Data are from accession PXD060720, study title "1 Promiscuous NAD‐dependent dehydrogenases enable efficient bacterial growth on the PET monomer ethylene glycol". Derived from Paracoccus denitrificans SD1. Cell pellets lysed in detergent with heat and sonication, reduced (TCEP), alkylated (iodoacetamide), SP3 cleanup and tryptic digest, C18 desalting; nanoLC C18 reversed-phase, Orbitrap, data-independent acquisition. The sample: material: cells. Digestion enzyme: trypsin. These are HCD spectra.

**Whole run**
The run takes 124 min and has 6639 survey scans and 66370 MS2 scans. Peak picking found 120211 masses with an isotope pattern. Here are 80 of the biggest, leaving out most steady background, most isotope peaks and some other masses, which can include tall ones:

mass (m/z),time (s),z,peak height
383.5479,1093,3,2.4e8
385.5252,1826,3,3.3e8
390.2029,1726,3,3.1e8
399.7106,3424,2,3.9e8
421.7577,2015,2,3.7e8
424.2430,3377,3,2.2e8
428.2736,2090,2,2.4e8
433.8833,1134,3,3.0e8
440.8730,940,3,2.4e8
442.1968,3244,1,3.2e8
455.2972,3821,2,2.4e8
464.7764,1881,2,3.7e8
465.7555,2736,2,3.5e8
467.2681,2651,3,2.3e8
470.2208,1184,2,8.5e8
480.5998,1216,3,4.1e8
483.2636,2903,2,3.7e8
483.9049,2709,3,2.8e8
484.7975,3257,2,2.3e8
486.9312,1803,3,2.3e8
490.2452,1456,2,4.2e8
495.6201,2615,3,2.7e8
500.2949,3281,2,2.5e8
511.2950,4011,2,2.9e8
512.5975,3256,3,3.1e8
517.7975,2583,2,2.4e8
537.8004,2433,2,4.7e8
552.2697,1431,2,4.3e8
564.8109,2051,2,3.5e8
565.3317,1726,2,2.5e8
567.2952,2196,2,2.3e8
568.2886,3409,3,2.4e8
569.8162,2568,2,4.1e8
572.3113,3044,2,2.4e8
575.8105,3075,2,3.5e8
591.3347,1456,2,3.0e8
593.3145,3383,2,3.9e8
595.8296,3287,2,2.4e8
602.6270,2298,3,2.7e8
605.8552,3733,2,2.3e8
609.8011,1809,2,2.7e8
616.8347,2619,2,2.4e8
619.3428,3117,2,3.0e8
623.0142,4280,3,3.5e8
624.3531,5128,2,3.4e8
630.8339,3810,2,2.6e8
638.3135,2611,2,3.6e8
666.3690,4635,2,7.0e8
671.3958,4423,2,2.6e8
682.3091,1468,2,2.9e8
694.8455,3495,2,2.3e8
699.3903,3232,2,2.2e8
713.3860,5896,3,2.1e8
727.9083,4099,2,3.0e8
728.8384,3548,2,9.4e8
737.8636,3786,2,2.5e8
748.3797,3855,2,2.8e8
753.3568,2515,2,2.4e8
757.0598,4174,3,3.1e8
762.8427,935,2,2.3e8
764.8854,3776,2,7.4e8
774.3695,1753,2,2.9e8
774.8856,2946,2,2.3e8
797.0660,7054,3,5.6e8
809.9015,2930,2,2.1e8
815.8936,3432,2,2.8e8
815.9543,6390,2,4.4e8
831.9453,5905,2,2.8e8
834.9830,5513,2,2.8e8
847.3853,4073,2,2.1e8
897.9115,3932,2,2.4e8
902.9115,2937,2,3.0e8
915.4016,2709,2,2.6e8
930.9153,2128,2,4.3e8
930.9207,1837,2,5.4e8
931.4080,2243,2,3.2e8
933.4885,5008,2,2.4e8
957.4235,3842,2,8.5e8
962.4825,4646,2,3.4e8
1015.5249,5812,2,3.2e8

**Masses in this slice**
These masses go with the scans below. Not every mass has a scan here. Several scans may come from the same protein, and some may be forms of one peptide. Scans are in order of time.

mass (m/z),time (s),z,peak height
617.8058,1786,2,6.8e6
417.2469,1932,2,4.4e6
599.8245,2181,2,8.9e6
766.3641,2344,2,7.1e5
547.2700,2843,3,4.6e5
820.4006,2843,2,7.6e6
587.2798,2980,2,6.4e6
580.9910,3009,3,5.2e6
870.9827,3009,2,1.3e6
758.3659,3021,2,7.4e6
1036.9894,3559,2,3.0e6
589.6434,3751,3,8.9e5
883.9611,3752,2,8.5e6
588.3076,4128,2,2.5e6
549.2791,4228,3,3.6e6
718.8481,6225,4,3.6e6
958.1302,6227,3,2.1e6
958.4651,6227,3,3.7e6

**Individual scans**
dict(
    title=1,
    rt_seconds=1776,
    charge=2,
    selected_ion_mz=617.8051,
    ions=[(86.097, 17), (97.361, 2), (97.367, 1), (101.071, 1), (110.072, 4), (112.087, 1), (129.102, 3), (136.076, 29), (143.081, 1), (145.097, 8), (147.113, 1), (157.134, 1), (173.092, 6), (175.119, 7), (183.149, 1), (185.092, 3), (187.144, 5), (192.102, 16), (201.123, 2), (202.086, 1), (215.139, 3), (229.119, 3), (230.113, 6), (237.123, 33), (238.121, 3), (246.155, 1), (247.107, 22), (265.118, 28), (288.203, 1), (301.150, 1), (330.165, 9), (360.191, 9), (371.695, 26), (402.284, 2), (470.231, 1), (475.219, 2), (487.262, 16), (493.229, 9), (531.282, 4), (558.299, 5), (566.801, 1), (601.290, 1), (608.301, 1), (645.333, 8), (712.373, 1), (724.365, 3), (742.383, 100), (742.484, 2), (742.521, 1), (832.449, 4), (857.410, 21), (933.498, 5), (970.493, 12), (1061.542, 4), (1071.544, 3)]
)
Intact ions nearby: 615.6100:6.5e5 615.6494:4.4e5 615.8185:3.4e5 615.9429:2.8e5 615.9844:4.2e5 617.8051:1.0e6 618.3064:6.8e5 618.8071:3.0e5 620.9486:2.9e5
Peak labels:
mz,ion
175.12,y1
487.26,y5
558.30,y6
645.33,y7
742.38,y8
371.70,y8(2+)
857.41,y9
970.49,y10
1071.54,y11
265.12,b2
493.23,b4
470.23,y5-17
247.11,b2-18
360.19,b3-18
475.22,b4-18
237.12,a2
185.09,internal PS
187.14,internal TL-28
201.12,internal LD-28
215.14,internal TL
229.12,internal LD
330.17,internal TLD
86.10,imm. L/I
112.09,imm. R-17
136.08,imm. Y
What it could be:
- YTLDPSAPAGSR: 0.99
Source protein: 5'-Nucleotidase domain protein (Pden_2882, A1B622)

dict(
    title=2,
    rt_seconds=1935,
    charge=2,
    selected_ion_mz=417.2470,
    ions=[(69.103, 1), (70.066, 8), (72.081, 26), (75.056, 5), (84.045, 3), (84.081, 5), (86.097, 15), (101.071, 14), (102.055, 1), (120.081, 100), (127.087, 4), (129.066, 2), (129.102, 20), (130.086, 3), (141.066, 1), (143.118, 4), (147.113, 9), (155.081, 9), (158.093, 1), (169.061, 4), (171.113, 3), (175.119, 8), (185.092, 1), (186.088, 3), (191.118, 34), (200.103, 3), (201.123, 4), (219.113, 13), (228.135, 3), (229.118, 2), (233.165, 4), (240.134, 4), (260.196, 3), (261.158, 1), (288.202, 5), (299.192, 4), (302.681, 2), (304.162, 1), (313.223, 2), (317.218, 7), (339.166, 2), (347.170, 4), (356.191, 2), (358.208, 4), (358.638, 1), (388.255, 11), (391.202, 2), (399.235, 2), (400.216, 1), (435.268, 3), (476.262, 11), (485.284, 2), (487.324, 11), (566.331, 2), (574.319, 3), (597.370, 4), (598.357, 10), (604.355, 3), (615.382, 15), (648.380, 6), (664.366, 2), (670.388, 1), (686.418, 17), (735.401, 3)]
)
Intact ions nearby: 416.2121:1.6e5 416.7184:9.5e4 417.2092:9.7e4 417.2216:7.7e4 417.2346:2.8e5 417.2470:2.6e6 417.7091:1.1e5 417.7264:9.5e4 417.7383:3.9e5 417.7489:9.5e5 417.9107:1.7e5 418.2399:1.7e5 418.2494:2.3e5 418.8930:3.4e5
Peak labels:
mz,ion
147.11,y1
260.20,y2
317.22,y3
388.26,y4
487.32,y5
615.38,y6
686.42,y7
219.11,b2
347.17,b3
129.10,y1-18
130.09,y1-17
598.36,y6-17
191.12,a2
129.07,internal AG
143.12,internal VA-28
171.11,internal VA
200.10,internal AQ
228.14,internal QV
356.19,internal QVAG
72.08,imm. V
84.05,imm. Q-17
84.08,imm. K-17
86.10,imm. L/I
101.07,imm. Q
120.08,imm. F
What it could be:
- FAQVAGLK: 0.99
Source protein: 5'-Nucleotidase domain protein (Pden_2882, A1B622)

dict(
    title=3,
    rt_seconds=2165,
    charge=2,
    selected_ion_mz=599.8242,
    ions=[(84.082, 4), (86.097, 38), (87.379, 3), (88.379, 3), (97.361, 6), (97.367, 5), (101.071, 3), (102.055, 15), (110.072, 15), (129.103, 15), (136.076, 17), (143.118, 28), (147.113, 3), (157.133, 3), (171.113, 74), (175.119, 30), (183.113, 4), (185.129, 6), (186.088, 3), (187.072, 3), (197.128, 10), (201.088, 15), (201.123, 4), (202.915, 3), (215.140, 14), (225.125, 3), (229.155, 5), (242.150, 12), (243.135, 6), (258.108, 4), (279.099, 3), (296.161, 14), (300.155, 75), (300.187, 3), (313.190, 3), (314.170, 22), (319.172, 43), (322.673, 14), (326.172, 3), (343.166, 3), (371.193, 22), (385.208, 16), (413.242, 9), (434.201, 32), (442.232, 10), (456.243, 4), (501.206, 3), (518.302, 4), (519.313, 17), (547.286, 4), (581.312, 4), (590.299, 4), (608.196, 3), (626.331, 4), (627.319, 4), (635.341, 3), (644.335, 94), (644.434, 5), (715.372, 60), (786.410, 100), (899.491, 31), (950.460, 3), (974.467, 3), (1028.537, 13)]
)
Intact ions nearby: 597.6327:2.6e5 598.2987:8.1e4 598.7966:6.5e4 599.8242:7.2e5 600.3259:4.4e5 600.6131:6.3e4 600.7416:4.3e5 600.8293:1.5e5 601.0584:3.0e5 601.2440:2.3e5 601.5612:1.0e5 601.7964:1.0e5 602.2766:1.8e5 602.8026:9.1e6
Peak labels:
mz,ion
175.12,y1
319.17,y3
434.20,y4
547.29,y5
644.34,y6
322.67,y6(2+)
715.37,y7
786.41,y8
899.49,y9
1028.54,y10
171.11,b2
300.16,b3
413.24,b4
626.33,y6-18
143.12,a2
157.13,internal IA-28
185.13,internal IA
201.09,internal AE
215.14,internal EI-28
225.13,internal EI-18
243.14,internal EI
296.16,internal AEI-18
314.17,internal AEI
326.17,internal PID
385.21,internal AEIA
86.10,imm. L/I
102.06,imm. E
What it could be:
- VAEIAAPIDGSR: 0.99
Source protein: 5'-Nucleotidase domain protein (Pden_2882, A1B622)

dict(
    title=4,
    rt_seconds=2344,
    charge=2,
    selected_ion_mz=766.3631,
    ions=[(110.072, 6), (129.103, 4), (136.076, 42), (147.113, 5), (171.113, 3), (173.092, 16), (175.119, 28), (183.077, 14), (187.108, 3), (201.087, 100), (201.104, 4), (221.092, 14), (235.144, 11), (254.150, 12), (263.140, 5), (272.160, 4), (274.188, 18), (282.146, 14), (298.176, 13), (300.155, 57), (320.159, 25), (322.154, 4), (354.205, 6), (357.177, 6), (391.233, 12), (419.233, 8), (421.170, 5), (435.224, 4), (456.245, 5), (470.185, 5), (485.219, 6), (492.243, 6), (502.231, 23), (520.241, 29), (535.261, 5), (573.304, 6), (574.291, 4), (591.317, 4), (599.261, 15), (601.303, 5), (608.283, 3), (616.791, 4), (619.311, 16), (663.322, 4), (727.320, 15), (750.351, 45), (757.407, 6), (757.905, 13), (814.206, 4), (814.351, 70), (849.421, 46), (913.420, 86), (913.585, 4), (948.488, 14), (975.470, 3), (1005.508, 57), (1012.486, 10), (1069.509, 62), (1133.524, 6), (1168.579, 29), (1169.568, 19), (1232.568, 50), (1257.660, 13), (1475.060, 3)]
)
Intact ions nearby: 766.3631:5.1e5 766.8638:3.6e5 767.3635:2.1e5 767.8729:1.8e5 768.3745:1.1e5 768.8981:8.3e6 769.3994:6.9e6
Peak labels:
mz,ion
175.12,y1
322.15,y2
485.22,y3
599.26,y4
727.32,y5
814.35,y6
913.42,y7
1012.49,y8
1069.51,y9
535.26,y9(2+)
1232.57,y10
616.79,y10(2+)
201.09,b2
300.16,b3
520.24,b5
619.31,b6
663.32,y5-64
750.35,y6-64
849.42,y7-64
948.49,y8-64
1005.51,y9-64
1168.58,y10-64
608.28,y10-17(2+)
183.08,b2-18
282.15,b3-18
502.23,b5-18
601.30,b6-18
173.09,a2
272.16,a3
492.24,a5
591.32,a6
171.11,internal AV
187.11,internal VS
221.09,internal YG
235.14,internal VY-28
263.14,internal VY
320.16,internal VYG
136.08,imm. Y
What it could be:
- EAVYGVVSQNYM[Oxidation]R: 0.99
Source protein: 5'-Nucleotidase domain protein (Pden_2882, A1B622)

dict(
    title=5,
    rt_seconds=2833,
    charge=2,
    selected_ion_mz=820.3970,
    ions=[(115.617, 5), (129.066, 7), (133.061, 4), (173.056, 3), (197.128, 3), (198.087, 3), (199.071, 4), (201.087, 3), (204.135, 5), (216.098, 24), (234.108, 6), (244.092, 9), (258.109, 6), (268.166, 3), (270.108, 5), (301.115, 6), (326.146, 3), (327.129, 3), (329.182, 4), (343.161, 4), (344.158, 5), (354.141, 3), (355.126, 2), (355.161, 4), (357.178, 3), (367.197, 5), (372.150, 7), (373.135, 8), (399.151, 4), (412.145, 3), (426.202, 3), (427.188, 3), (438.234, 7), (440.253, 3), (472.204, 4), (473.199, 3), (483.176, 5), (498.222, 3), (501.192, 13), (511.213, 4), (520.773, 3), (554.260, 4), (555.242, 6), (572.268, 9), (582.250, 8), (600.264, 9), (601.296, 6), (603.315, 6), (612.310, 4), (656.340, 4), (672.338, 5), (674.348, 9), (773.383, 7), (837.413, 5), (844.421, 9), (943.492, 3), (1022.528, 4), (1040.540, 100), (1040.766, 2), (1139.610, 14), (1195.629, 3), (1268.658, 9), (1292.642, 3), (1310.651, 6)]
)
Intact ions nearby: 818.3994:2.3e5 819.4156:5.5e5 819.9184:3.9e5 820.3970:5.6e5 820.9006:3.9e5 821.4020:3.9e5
Peak labels:
mz,ion
204.14,y2
367.20,y3
438.23,y4
601.30,y5
672.34,y6
773.38,y7
844.42,y8
943.49,y9
1040.54,y10
520.77,y10(2+)
1139.61,y11
1268.66,y12
129.07,b2
244.09,b3
301.12,b4
372.15,b5
501.19,b6
600.26,b7
1022.53,y10-18
354.14,b5-18
483.18,b6-18
582.25,b7-18
216.10,a3
344.16,a5
473.20,a6
572.27,a7
173.06,internal DG
197.13,internal VP
201.09,internal AE
258.11,internal GAE
268.17,internal PVA
357.18,internal GAEV
373.14,internal DGAE
440.25,internal PVATA
603.32,internal PVATAY
What it could be:
- GADGAEVPVATAYAYGK: 0.90
Source protein: 5'-Nucleotidase domain protein (Pden_2882, A1B622)

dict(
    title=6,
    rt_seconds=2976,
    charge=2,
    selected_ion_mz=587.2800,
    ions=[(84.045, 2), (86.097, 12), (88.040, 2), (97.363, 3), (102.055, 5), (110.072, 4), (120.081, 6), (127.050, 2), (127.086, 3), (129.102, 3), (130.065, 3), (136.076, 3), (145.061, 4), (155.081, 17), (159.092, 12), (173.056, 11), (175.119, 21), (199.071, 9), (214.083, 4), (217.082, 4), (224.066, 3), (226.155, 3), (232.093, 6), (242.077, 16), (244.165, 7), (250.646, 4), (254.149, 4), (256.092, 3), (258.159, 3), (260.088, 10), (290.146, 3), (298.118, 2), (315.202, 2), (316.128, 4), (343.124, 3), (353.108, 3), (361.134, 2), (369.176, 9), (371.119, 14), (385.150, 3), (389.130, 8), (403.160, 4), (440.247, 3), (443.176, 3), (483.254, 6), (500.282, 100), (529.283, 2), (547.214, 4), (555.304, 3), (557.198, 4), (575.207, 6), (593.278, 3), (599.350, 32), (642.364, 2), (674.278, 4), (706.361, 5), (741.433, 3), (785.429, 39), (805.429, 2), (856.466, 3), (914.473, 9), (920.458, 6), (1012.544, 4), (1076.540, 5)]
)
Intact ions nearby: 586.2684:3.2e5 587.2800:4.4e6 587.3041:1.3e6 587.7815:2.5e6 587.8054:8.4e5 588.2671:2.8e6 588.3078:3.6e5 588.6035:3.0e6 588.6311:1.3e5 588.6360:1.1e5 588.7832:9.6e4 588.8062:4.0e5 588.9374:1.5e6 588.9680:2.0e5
Peak labels:
mz,ion
175.12,y1
290.15,y2
500.28,y4
599.35,y5
785.43,y6
914.47,y7
173.06,b2
260.09,b3
389.13,b4
575.21,b5
674.28,b6
483.25,y4-17
242.08,b3-18
371.12,b4-18
557.20,b5-18
88.04,a1
145.06,a2
232.09,a3
361.13,a4
547.21,a5
199.07,internal SE-18
217.08,internal SE
298.12,internal EW-18
316.13,internal EW
385.15,internal SEW-18
403.16,internal SEW
84.05,imm. E-18
86.10,imm. L/I
102.06,imm. E
159.09,imm. W
What it could be:
- DGSEWVPIDR: 0.99
Source protein: 5'-Nucleotidase domain protein (Pden_2882, A1B622)

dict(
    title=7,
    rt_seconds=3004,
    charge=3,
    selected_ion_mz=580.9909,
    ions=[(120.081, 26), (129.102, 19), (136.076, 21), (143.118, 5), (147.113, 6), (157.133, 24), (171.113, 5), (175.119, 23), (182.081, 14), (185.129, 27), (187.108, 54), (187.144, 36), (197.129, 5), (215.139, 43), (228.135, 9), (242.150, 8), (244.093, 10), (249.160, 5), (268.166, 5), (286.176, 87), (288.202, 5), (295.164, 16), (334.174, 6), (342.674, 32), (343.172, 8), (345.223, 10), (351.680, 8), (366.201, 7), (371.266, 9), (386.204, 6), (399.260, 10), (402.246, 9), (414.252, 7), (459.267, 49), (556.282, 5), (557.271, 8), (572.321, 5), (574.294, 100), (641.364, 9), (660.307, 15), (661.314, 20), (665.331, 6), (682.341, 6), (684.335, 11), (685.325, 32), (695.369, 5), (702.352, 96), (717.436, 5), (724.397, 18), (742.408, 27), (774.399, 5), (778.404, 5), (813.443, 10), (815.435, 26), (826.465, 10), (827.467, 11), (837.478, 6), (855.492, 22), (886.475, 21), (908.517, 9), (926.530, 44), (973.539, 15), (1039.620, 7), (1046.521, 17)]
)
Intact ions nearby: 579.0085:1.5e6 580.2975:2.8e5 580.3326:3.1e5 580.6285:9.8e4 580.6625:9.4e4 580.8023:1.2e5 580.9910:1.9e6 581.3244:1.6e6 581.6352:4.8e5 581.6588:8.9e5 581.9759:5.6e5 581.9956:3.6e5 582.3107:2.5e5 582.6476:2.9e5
Peak labels:
mz,ion
175.12,y1
288.20,y2
345.22,y3
402.25,y4
459.27,y5
574.29,y6
702.35,y7
351.68,y7(2+)
815.44,y8
886.48,y9
641.36,b6
742.41,b7
855.49,b8
926.53,b9
1039.62,b10
557.27,y6-17
685.33,y7-17
724.40,b7-18
837.48,b8-18
908.52,b9-18
143.12,internal GI-28
157.13,internal IA-28
171.11,internal GI
185.13,internal IA
187.14,internal IT-28
197.13,internal IT-18
215.14,internal IT
228.14,internal GGL
242.15,internal IQ
244.09,internal DQ
268.17,internal TIA-18
286.18,internal TIA
399.26,internal ITIA
What it could be:
- VKDQGITIAIQN[Deamidated]GGGLR: 0.99
Source protein: 5'-Nucleotidase domain protein (Pden_2882, A1B622)

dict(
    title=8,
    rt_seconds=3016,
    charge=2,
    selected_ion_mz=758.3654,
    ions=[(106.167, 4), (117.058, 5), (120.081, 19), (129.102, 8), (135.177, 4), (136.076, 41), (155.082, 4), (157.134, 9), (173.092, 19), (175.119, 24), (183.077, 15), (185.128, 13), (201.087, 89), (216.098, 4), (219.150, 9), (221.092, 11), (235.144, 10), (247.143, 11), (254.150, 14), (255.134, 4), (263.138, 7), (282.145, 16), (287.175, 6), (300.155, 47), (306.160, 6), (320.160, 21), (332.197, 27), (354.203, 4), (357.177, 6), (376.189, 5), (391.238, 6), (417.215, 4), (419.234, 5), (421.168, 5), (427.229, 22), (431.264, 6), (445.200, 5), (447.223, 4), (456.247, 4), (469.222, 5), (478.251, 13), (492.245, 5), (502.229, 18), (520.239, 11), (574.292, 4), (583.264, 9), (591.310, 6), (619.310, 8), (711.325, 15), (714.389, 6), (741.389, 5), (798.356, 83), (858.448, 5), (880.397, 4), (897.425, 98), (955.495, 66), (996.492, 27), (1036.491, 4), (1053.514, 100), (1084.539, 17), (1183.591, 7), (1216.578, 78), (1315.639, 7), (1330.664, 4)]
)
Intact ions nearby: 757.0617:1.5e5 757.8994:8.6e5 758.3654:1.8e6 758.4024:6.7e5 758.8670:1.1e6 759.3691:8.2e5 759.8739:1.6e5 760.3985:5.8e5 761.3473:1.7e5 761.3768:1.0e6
Compared with scan 4, this peptide measures about 16.00 Da lighter. Recurring here: that scan's b2, b3, b5, b6 and y1. Shifted by that mass: that scan's y2 to 306.16, y3 to 469.22, y4 to 583.26, y5 to 711.33, y6 to 798.36.
Peak labels:
mz,ion
175.12,y1
306.16,y2
469.22,y3
583.26,y4
711.33,y5
798.36,y6
897.43,y7
996.49,y8
1053.51,y9
1216.58,y10
1315.64,y11
201.09,b2
300.16,b3
520.24,b5
619.31,b6
880.40,y7-17
1036.49,y9-17
183.08,b2-18
282.15,b3-18
502.23,b5-18
173.09,a2
492.25,a5
591.31,a6
216.10,internal SQ
221.09,internal YG
235.14,internal VY-28
263.14,internal VY
320.16,internal VYG
136.08,imm. Y
What it could be:
- EAVYGVVSQNYMR: 0.99
Source protein: 5'-Nucleotidase domain protein (Pden_2882, A1B622)
Probably co-isolated: AIFVEPGQEVAAGAR [z=2] - b2 185.13, b3 332.20, b4 431.26, y9 858.45, y10 955.50, y11 1084.54

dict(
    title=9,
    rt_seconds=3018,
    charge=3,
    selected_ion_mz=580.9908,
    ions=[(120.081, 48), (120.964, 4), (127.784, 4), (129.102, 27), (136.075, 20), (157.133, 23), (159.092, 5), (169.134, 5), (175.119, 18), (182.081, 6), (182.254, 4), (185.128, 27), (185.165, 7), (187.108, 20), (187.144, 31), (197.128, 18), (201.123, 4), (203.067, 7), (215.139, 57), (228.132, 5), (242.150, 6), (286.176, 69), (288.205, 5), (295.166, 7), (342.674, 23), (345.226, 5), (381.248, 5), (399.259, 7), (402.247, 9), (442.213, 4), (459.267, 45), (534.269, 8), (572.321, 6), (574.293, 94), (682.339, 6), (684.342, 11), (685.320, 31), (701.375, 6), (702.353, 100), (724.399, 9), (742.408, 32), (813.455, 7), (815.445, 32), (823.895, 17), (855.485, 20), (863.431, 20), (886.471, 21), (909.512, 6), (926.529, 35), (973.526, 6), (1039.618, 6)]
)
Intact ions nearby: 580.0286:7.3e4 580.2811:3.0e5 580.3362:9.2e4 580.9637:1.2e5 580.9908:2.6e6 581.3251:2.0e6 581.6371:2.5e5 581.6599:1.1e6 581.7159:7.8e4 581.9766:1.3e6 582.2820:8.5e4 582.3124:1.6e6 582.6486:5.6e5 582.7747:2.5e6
Same precursor as scan 7 and at about the same time. Recurring here: scan 7's y2, y3, y4, y5, y6, y7, y8 and y9.
Peak labels:
mz,ion
175.12,y1
288.21,y2
345.23,y3
402.25,y4
459.27,y5
574.29,y6
702.35,y7
815.45,y8
886.47,y9
742.41,b7
855.49,b8
926.53,b9
1039.62,b10
685.32,y7-17
724.40,b7-18
909.51,b9-17
157.13,internal IA-28
185.13,internal IA
187.14,internal IT-28
197.13,internal IT-18
215.14,internal IT
228.13,internal GGL
242.15,internal IQ
286.18,internal TIA
399.26,internal ITIA
What it could be:
- VKDQGITIAIQN[Deamidated]GGGLR: 0.99
Source protein: 5'-Nucleotidase domain protein (Pden_2882, A1B622)

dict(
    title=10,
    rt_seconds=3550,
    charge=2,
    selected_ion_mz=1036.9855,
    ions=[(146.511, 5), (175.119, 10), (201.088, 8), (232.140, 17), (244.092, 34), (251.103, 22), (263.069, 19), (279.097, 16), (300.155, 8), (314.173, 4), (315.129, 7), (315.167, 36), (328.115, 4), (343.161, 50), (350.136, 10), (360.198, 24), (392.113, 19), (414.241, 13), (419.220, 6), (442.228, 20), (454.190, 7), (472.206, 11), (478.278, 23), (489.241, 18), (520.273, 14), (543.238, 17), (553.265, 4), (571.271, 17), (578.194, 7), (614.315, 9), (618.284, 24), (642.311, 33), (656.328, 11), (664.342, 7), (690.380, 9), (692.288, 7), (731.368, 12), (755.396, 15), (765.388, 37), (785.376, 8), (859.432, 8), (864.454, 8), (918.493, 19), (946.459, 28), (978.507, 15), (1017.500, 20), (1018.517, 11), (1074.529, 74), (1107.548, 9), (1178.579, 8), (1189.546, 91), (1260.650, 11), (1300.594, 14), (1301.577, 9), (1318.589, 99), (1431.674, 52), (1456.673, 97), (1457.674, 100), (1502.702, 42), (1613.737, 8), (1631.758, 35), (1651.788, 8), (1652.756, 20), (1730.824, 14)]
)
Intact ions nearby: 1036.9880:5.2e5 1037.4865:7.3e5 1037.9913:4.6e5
Peak labels:
mz,ion
175.12,y1
232.14,y2
360.20,y4
489.24,y5
618.28,y6
731.37,y7
859.43,y8
946.46,y9
1017.50,y10
1074.53,y11
1189.55,y12
1318.59,y13
1431.67,y14
1502.70,y15
1631.76,y16
1730.82,y17
244.09,b3
343.16,b4
442.23,b5
571.27,b6
642.31,b7
755.40,b8
1300.59,y13-18
1301.58,y13-17
1613.74,y16-18
553.27,b6-18
315.17,a4
614.32,a7
201.09,internal EA
300.16,internal VEA
314.17,internal DVV
315.13,internal EGAG
What it could be:
- GADVVEALEN[Deamidated]GASQIEEGAGR: 0.99
Source protein: 5'-Nucleotidase domain protein (Pden_2882, A1B622)

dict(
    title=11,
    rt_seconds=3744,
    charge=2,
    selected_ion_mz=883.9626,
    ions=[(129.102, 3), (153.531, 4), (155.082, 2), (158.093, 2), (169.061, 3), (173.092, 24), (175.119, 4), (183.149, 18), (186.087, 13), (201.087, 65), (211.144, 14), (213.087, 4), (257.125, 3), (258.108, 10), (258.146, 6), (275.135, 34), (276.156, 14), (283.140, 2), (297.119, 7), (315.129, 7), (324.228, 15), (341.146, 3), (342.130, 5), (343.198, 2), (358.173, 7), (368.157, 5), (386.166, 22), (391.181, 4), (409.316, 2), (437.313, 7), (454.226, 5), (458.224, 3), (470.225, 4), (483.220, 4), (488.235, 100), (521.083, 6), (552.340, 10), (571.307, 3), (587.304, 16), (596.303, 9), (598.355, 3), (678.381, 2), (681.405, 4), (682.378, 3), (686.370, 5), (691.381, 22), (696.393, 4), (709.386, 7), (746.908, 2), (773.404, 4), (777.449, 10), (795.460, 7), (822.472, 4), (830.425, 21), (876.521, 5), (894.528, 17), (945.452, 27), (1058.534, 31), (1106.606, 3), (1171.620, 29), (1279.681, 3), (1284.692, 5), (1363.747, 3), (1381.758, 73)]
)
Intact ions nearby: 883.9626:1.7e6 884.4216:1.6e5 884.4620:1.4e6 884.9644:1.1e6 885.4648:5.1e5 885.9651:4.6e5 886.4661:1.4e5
Peak labels:
mz,ion
276.16,y2
391.18,y3
488.24,y4
587.30,y5
686.37,y6
773.40,y7
830.43,y8
945.45,y9
1058.53,y10
1171.62,y11
1284.69,y12
1381.76,y13
691.38,y13(2+)
201.09,b2
258.11,b3
386.17,b4
483.22,b5
596.30,b6
709.39,b7
822.47,b8
1279.68,b13
129.10,y1-18
258.15,y2-18
470.23,y4-18
1363.75,y13-18
682.38,y13-18(2+)
368.16,b4-18
173.09,a2
358.17,a4
158.09,internal GQ-28
183.15,internal PI-28
186.09,internal GQ
211.14,internal PI
213.09,internal PD
283.14,internal GQP
297.12,internal EGQ-18
315.13,internal EGQ
324.23,internal PIL
342.13,internal PDE
343.20,internal GSVV
437.31,internal PILL
552.34,internal PILLD
What it could be:
- AEGQPILLDGSVVPDEK: 0.99
Source protein: 5'-Nucleotidase domain protein (Pden_2882, A1B622)

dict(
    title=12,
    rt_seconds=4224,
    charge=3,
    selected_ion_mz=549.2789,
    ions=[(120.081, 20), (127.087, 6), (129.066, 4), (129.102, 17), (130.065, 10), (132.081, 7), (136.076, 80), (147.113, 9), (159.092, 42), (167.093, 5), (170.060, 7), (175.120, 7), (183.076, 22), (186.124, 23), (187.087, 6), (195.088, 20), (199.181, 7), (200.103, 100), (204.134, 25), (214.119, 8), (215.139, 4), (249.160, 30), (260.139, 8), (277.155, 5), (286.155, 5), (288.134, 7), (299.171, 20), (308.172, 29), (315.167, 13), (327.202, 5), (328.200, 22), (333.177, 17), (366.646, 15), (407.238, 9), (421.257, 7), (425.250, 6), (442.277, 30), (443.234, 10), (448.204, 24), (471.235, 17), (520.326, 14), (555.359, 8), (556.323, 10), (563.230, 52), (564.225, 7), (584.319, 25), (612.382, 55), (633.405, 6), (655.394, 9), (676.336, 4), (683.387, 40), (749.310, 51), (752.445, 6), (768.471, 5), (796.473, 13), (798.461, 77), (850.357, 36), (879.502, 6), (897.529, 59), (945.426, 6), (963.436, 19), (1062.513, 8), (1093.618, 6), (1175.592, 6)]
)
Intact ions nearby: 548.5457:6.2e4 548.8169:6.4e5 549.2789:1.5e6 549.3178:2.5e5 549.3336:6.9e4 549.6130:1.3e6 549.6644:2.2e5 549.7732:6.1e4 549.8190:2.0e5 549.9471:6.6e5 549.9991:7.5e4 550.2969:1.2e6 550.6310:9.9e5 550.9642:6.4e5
Peak labels:
mz,ion
147.11,y1
204.13,y2
333.18,y3
167.09,y3(2+)
448.20,y4
563.23,y5
749.31,y6
850.36,y7
963.44,y8
1062.51,y9
1175.59,y10
277.16,b2
471.24,b4
584.32,b5
683.39,b6
796.47,b7
129.10,y1-18
186.12,y2-18
315.17,y3-18
366.65,y6-17(2+)
945.43,y8-18
676.34,y12-18(2+)
879.50,b8-18
249.16,a2
556.32,a5
655.39,a6
195.09,internal GH
215.14,internal LT
260.14,internal TW-28
288.13,internal TW
308.17,internal LGH
407.24,internal GHLV
421.26,internal LGHL
136.08,imm. Y
159.09,imm. W
What it could be:
- YLGHLVLTWDDEGK: 0.99
Source protein: 5'-Nucleotidase domain protein (Pden_2882, A1B622)

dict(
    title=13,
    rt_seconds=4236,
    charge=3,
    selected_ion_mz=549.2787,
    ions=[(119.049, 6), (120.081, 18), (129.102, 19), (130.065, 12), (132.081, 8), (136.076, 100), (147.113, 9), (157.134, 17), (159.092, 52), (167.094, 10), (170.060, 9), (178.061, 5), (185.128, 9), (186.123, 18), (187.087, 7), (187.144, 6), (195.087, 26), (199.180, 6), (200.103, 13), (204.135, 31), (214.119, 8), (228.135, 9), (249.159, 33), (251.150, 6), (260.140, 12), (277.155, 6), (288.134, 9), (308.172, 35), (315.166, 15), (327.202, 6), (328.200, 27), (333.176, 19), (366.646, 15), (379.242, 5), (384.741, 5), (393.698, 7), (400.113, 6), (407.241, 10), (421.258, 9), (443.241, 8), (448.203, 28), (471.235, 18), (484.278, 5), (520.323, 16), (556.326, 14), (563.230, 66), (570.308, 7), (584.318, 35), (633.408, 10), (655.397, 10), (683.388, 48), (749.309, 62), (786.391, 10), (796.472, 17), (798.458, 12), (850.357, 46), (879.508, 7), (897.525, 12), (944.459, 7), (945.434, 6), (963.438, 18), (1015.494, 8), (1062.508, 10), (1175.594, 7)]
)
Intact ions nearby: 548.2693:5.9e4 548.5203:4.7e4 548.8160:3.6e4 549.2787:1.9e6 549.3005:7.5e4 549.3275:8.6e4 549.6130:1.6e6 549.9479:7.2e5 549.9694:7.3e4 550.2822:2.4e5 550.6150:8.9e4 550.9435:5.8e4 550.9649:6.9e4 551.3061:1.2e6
Same precursor as scan 12 and at about the same time. Shared peaks include scan 12's y3(2+), y4, y5, y6, y7, y8, y9 and y10.
Peak labels:
mz,ion
147.11,y1
204.14,y2
333.18,y3
167.09,y3(2+)
448.20,y4
563.23,y5
749.31,y6
850.36,y7
963.44,y8
1062.51,y9
1175.59,y10
277.16,b2
471.24,b4
584.32,b5
683.39,b6
796.47,b7
897.53,b8
129.10,y1-18
186.12,y2-18
315.17,y3-18
366.65,y6-17(2+)
945.43,y8-18
879.51,b8-18
249.16,a2
443.24,a4
556.33,a5
195.09,internal GH
251.15,internal HL
260.14,internal TW-28
288.13,internal TW
308.17,internal LGH
407.24,internal GHLV
421.26,internal LGHL
136.08,imm. Y
159.09,imm. W
What it could be:
- YLGHLVLTWDDEGK: 0.99
Source protein: 5'-Nucleotidase domain protein (Pden_2882, A1B622)

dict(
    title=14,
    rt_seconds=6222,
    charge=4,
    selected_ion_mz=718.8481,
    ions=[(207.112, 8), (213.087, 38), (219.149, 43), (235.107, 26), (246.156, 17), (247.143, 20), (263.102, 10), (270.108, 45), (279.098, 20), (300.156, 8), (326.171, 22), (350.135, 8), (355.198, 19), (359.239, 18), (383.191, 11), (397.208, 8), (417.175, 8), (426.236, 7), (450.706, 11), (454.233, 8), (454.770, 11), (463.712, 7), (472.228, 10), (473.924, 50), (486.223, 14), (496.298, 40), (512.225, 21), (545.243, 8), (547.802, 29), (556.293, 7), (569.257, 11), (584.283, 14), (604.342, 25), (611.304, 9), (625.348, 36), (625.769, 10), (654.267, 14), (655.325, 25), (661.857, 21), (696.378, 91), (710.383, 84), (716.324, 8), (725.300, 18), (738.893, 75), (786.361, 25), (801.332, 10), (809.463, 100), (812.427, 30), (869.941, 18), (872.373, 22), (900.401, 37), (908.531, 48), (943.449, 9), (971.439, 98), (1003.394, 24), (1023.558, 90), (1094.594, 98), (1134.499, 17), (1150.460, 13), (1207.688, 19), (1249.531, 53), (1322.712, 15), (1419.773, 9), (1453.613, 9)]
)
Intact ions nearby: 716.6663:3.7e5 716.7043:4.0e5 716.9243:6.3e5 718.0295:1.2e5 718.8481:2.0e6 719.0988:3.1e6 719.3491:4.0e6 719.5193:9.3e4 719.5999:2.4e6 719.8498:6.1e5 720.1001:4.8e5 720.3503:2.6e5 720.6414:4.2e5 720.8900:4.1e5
Peak labels:
mz,ion
246.16,y2
359.24,y3
496.30,y4
625.35,y5
696.38,y6
809.46,y7
908.53,y8
454.77,y8(2+)
1023.56,y9
1094.59,y10
547.80,y10(2+)
1207.69,y11
604.34,y11(2+)
1322.71,y12
661.86,y12(2+)
710.38,y13(2+)
473.92,y13(3+)
738.89,y14(2+)
812.43,y15(2+)
869.94,y16(2+)
247.14,b2
584.28,b5
655.33,b6
786.36,b7
900.40,b8
450.71,b8(2+)
971.44,b9
486.22,b9(2+)
1134.50,b10
1249.53,b11
1453.61,b13
219.15,a2
943.45,a9
207.11,internal AY-28
213.09,internal PD
235.11,internal AY
263.10,internal DF
270.11,internal GPD
279.10,internal YD
300.16,internal DLA
326.17,internal PDL
350.14,internal AYD
383.19,internal GPDL
397.21,internal PDLA
417.18,internal DFGP
611.30,internal PDLADV
What it could be:
- VFAEHAMNAYDFGPDLADVLAEHLAR: 0.99
Source protein: 5'-Nucleotidase domain protein (Pden_2882, A1B622)

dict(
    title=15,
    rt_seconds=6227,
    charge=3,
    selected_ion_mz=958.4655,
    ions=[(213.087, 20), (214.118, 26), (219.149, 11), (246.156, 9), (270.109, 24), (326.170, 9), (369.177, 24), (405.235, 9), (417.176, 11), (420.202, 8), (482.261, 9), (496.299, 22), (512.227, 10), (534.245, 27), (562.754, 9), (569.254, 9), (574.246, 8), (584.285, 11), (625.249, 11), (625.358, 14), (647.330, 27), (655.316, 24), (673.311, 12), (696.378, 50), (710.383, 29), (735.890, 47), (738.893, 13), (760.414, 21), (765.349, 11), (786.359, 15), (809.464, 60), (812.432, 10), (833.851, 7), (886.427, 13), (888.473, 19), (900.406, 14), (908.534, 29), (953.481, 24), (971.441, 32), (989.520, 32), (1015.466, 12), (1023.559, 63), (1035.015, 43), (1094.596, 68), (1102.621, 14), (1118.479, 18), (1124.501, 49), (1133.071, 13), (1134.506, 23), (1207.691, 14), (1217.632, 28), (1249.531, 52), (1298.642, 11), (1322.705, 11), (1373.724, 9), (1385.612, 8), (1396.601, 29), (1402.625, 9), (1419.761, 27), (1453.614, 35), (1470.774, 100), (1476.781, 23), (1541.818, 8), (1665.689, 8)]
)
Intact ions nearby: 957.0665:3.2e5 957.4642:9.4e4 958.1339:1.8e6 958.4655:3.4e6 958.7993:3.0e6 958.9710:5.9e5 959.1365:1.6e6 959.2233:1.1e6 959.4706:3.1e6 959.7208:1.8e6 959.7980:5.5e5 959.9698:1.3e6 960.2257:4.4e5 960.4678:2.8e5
Peak labels:
mz,ion
246.16,y2
496.30,y4
696.38,y6
809.46,y7
405.24,y7(2+)
908.53,y8
1023.56,y9
1094.60,y10
1322.71,y12
1419.76,y13
710.38,y13(2+)
1476.78,y14
738.89,y14(2+)
812.43,y15(2+)
584.29,b5
655.32,b6
786.36,b7
900.41,b8
971.44,b9
1134.51,b10
1249.53,b11
1396.60,b12
1453.61,b13
1665.69,b15
1035.02,y19-18(2+)
219.15,a2
213.09,internal PD
270.11,internal GPD
326.17,internal PDL
417.18,internal DFGP
What it could be:
- VFAEHAMNAYDFGPDLADVLAEHLAR picked at isotope +1: 0.99
Source protein: 5'-Nucleotidase domain protein (Pden_2882, A1B622)

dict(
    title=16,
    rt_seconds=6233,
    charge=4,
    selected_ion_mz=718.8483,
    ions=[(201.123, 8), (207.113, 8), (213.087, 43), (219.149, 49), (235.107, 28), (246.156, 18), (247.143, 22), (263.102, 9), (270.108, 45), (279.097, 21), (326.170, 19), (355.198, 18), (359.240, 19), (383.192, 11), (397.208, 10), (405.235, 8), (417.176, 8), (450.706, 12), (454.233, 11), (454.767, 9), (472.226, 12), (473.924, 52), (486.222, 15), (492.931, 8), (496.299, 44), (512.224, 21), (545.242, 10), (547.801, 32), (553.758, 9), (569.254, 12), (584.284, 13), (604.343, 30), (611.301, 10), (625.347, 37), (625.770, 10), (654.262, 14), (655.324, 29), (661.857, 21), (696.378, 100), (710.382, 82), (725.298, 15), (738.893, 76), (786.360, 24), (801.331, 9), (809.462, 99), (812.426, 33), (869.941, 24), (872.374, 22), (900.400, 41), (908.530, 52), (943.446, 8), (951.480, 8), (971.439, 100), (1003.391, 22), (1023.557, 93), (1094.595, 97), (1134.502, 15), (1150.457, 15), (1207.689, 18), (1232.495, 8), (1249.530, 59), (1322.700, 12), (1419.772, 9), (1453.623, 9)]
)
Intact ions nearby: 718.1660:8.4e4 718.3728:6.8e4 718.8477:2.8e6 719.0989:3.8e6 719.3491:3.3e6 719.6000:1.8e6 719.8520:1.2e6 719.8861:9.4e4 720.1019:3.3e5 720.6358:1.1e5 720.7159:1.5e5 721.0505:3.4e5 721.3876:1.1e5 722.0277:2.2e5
Same precursor as scan 14 and at about the same time. Shared peaks include that scan's y11(2+), y12, y12(2+), y13(2+), y13(3+), y14(2+), y15(2+) and y16(2+).
Peak labels:
mz,ion
246.16,y2
359.24,y3
496.30,y4
625.35,y5
696.38,y6
809.46,y7
405.24,y7(2+)
908.53,y8
454.77,y8(2+)
1023.56,y9
1094.60,y10
547.80,y10(2+)
1207.69,y11
604.34,y11(2+)
1322.70,y12
661.86,y12(2+)
710.38,y13(2+)
473.92,y13(3+)
738.89,y14(2+)
492.93,y14(3+)
812.43,y15(2+)
869.94,y16(2+)
951.48,y17(2+)
247.14,b2
584.28,b5
655.32,b6
786.36,b7
900.40,b8
450.71,b8(2+)
971.44,b9
486.22,b9(2+)
1134.50,b10
1249.53,b11
1453.62,b13
1232.50,b11-17
219.15,a2
943.45,a9
207.11,internal AY-28
213.09,internal PD
235.11,internal AY
263.10,internal DF
270.11,internal GPD
279.10,internal YD
326.17,internal PDL
383.19,internal GPDL
397.21,internal PDLA
417.18,internal DFGP
611.30,internal PDLADV
What it could be:
- VFAEHAMNAYDFGPDLADVLAEHLAR: 0.99
Source protein: 5'-Nucleotidase domain protein (Pden_2882, A1B622)

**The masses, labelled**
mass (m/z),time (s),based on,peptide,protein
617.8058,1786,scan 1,YTLDPSAPAGSR,5'-Nucleotidase domain protein (A1B622)
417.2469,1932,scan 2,FAQVAGLK,5'-Nucleotidase domain protein (A1B622)
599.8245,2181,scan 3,VAEIAAPIDGSR,5'-Nucleotidase domain protein (A1B622)
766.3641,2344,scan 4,EAVYGVVSQNYM[Oxidation]R,5'-Nucleotidase domain protein (A1B622)
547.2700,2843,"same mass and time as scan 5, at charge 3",GADGAEVPVATAYAYGK,5'-Nucleotidase domain protein (A1B622)
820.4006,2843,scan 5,GADGAEVPVATAYAYGK,5'-Nucleotidase domain protein (A1B622)
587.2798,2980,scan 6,DGSEWVPIDR,5'-Nucleotidase domain protein (A1B622)
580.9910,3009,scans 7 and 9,VKDQGITIAIQN[Deamidated]GGGLR,5'-Nucleotidase domain protein (A1B622)
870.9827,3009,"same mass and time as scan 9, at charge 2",VKDQGITIAIQN[Deamidated]GGGLR,5'-Nucleotidase domain protein (A1B622)
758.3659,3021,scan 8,EAVYGVVSQNYMR,5'-Nucleotidase domain protein (A1B622)
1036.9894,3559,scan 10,GADVVEALEN[Deamidated]GASQIEEGAGR,5'-Nucleotidase domain protein (A1B622)
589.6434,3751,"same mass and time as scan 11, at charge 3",AEGQPILLDGSVVPDEK,5'-Nucleotidase domain protein (A1B622)
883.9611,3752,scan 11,AEGQPILLDGSVVPDEK,5'-Nucleotidase domain protein (A1B622)
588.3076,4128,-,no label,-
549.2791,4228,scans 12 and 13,YLGHLVLTWDDEGK,5'-Nucleotidase domain protein (A1B622)
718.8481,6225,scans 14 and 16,VFAEHAMNAYDFGPDLADVLAEHLAR,5'-Nucleotidase domain protein (A1B622)
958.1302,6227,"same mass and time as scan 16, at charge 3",VFAEHAMNAYDFGPDLADVLAEHLAR,5'-Nucleotidase domain protein (A1B622)
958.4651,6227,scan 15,VFAEHAMNAYDFGPDLADVLAEHLAR picked at isotope +1,5'-Nucleotidase domain protein (A1B622)

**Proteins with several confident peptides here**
- Scans 1, 2, 3, 4, 5, 6, 7, 8, 9, 10, 11, 12, 13, 14, 15 and 16: 11 peptides of 5'-Nucleotidase domain protein (Pden_2882, A1B622). These scans cover residues 265-295, 299-315, 335-346, 368-384, 414-454, 462-484 and 492-517 of its 533 residues.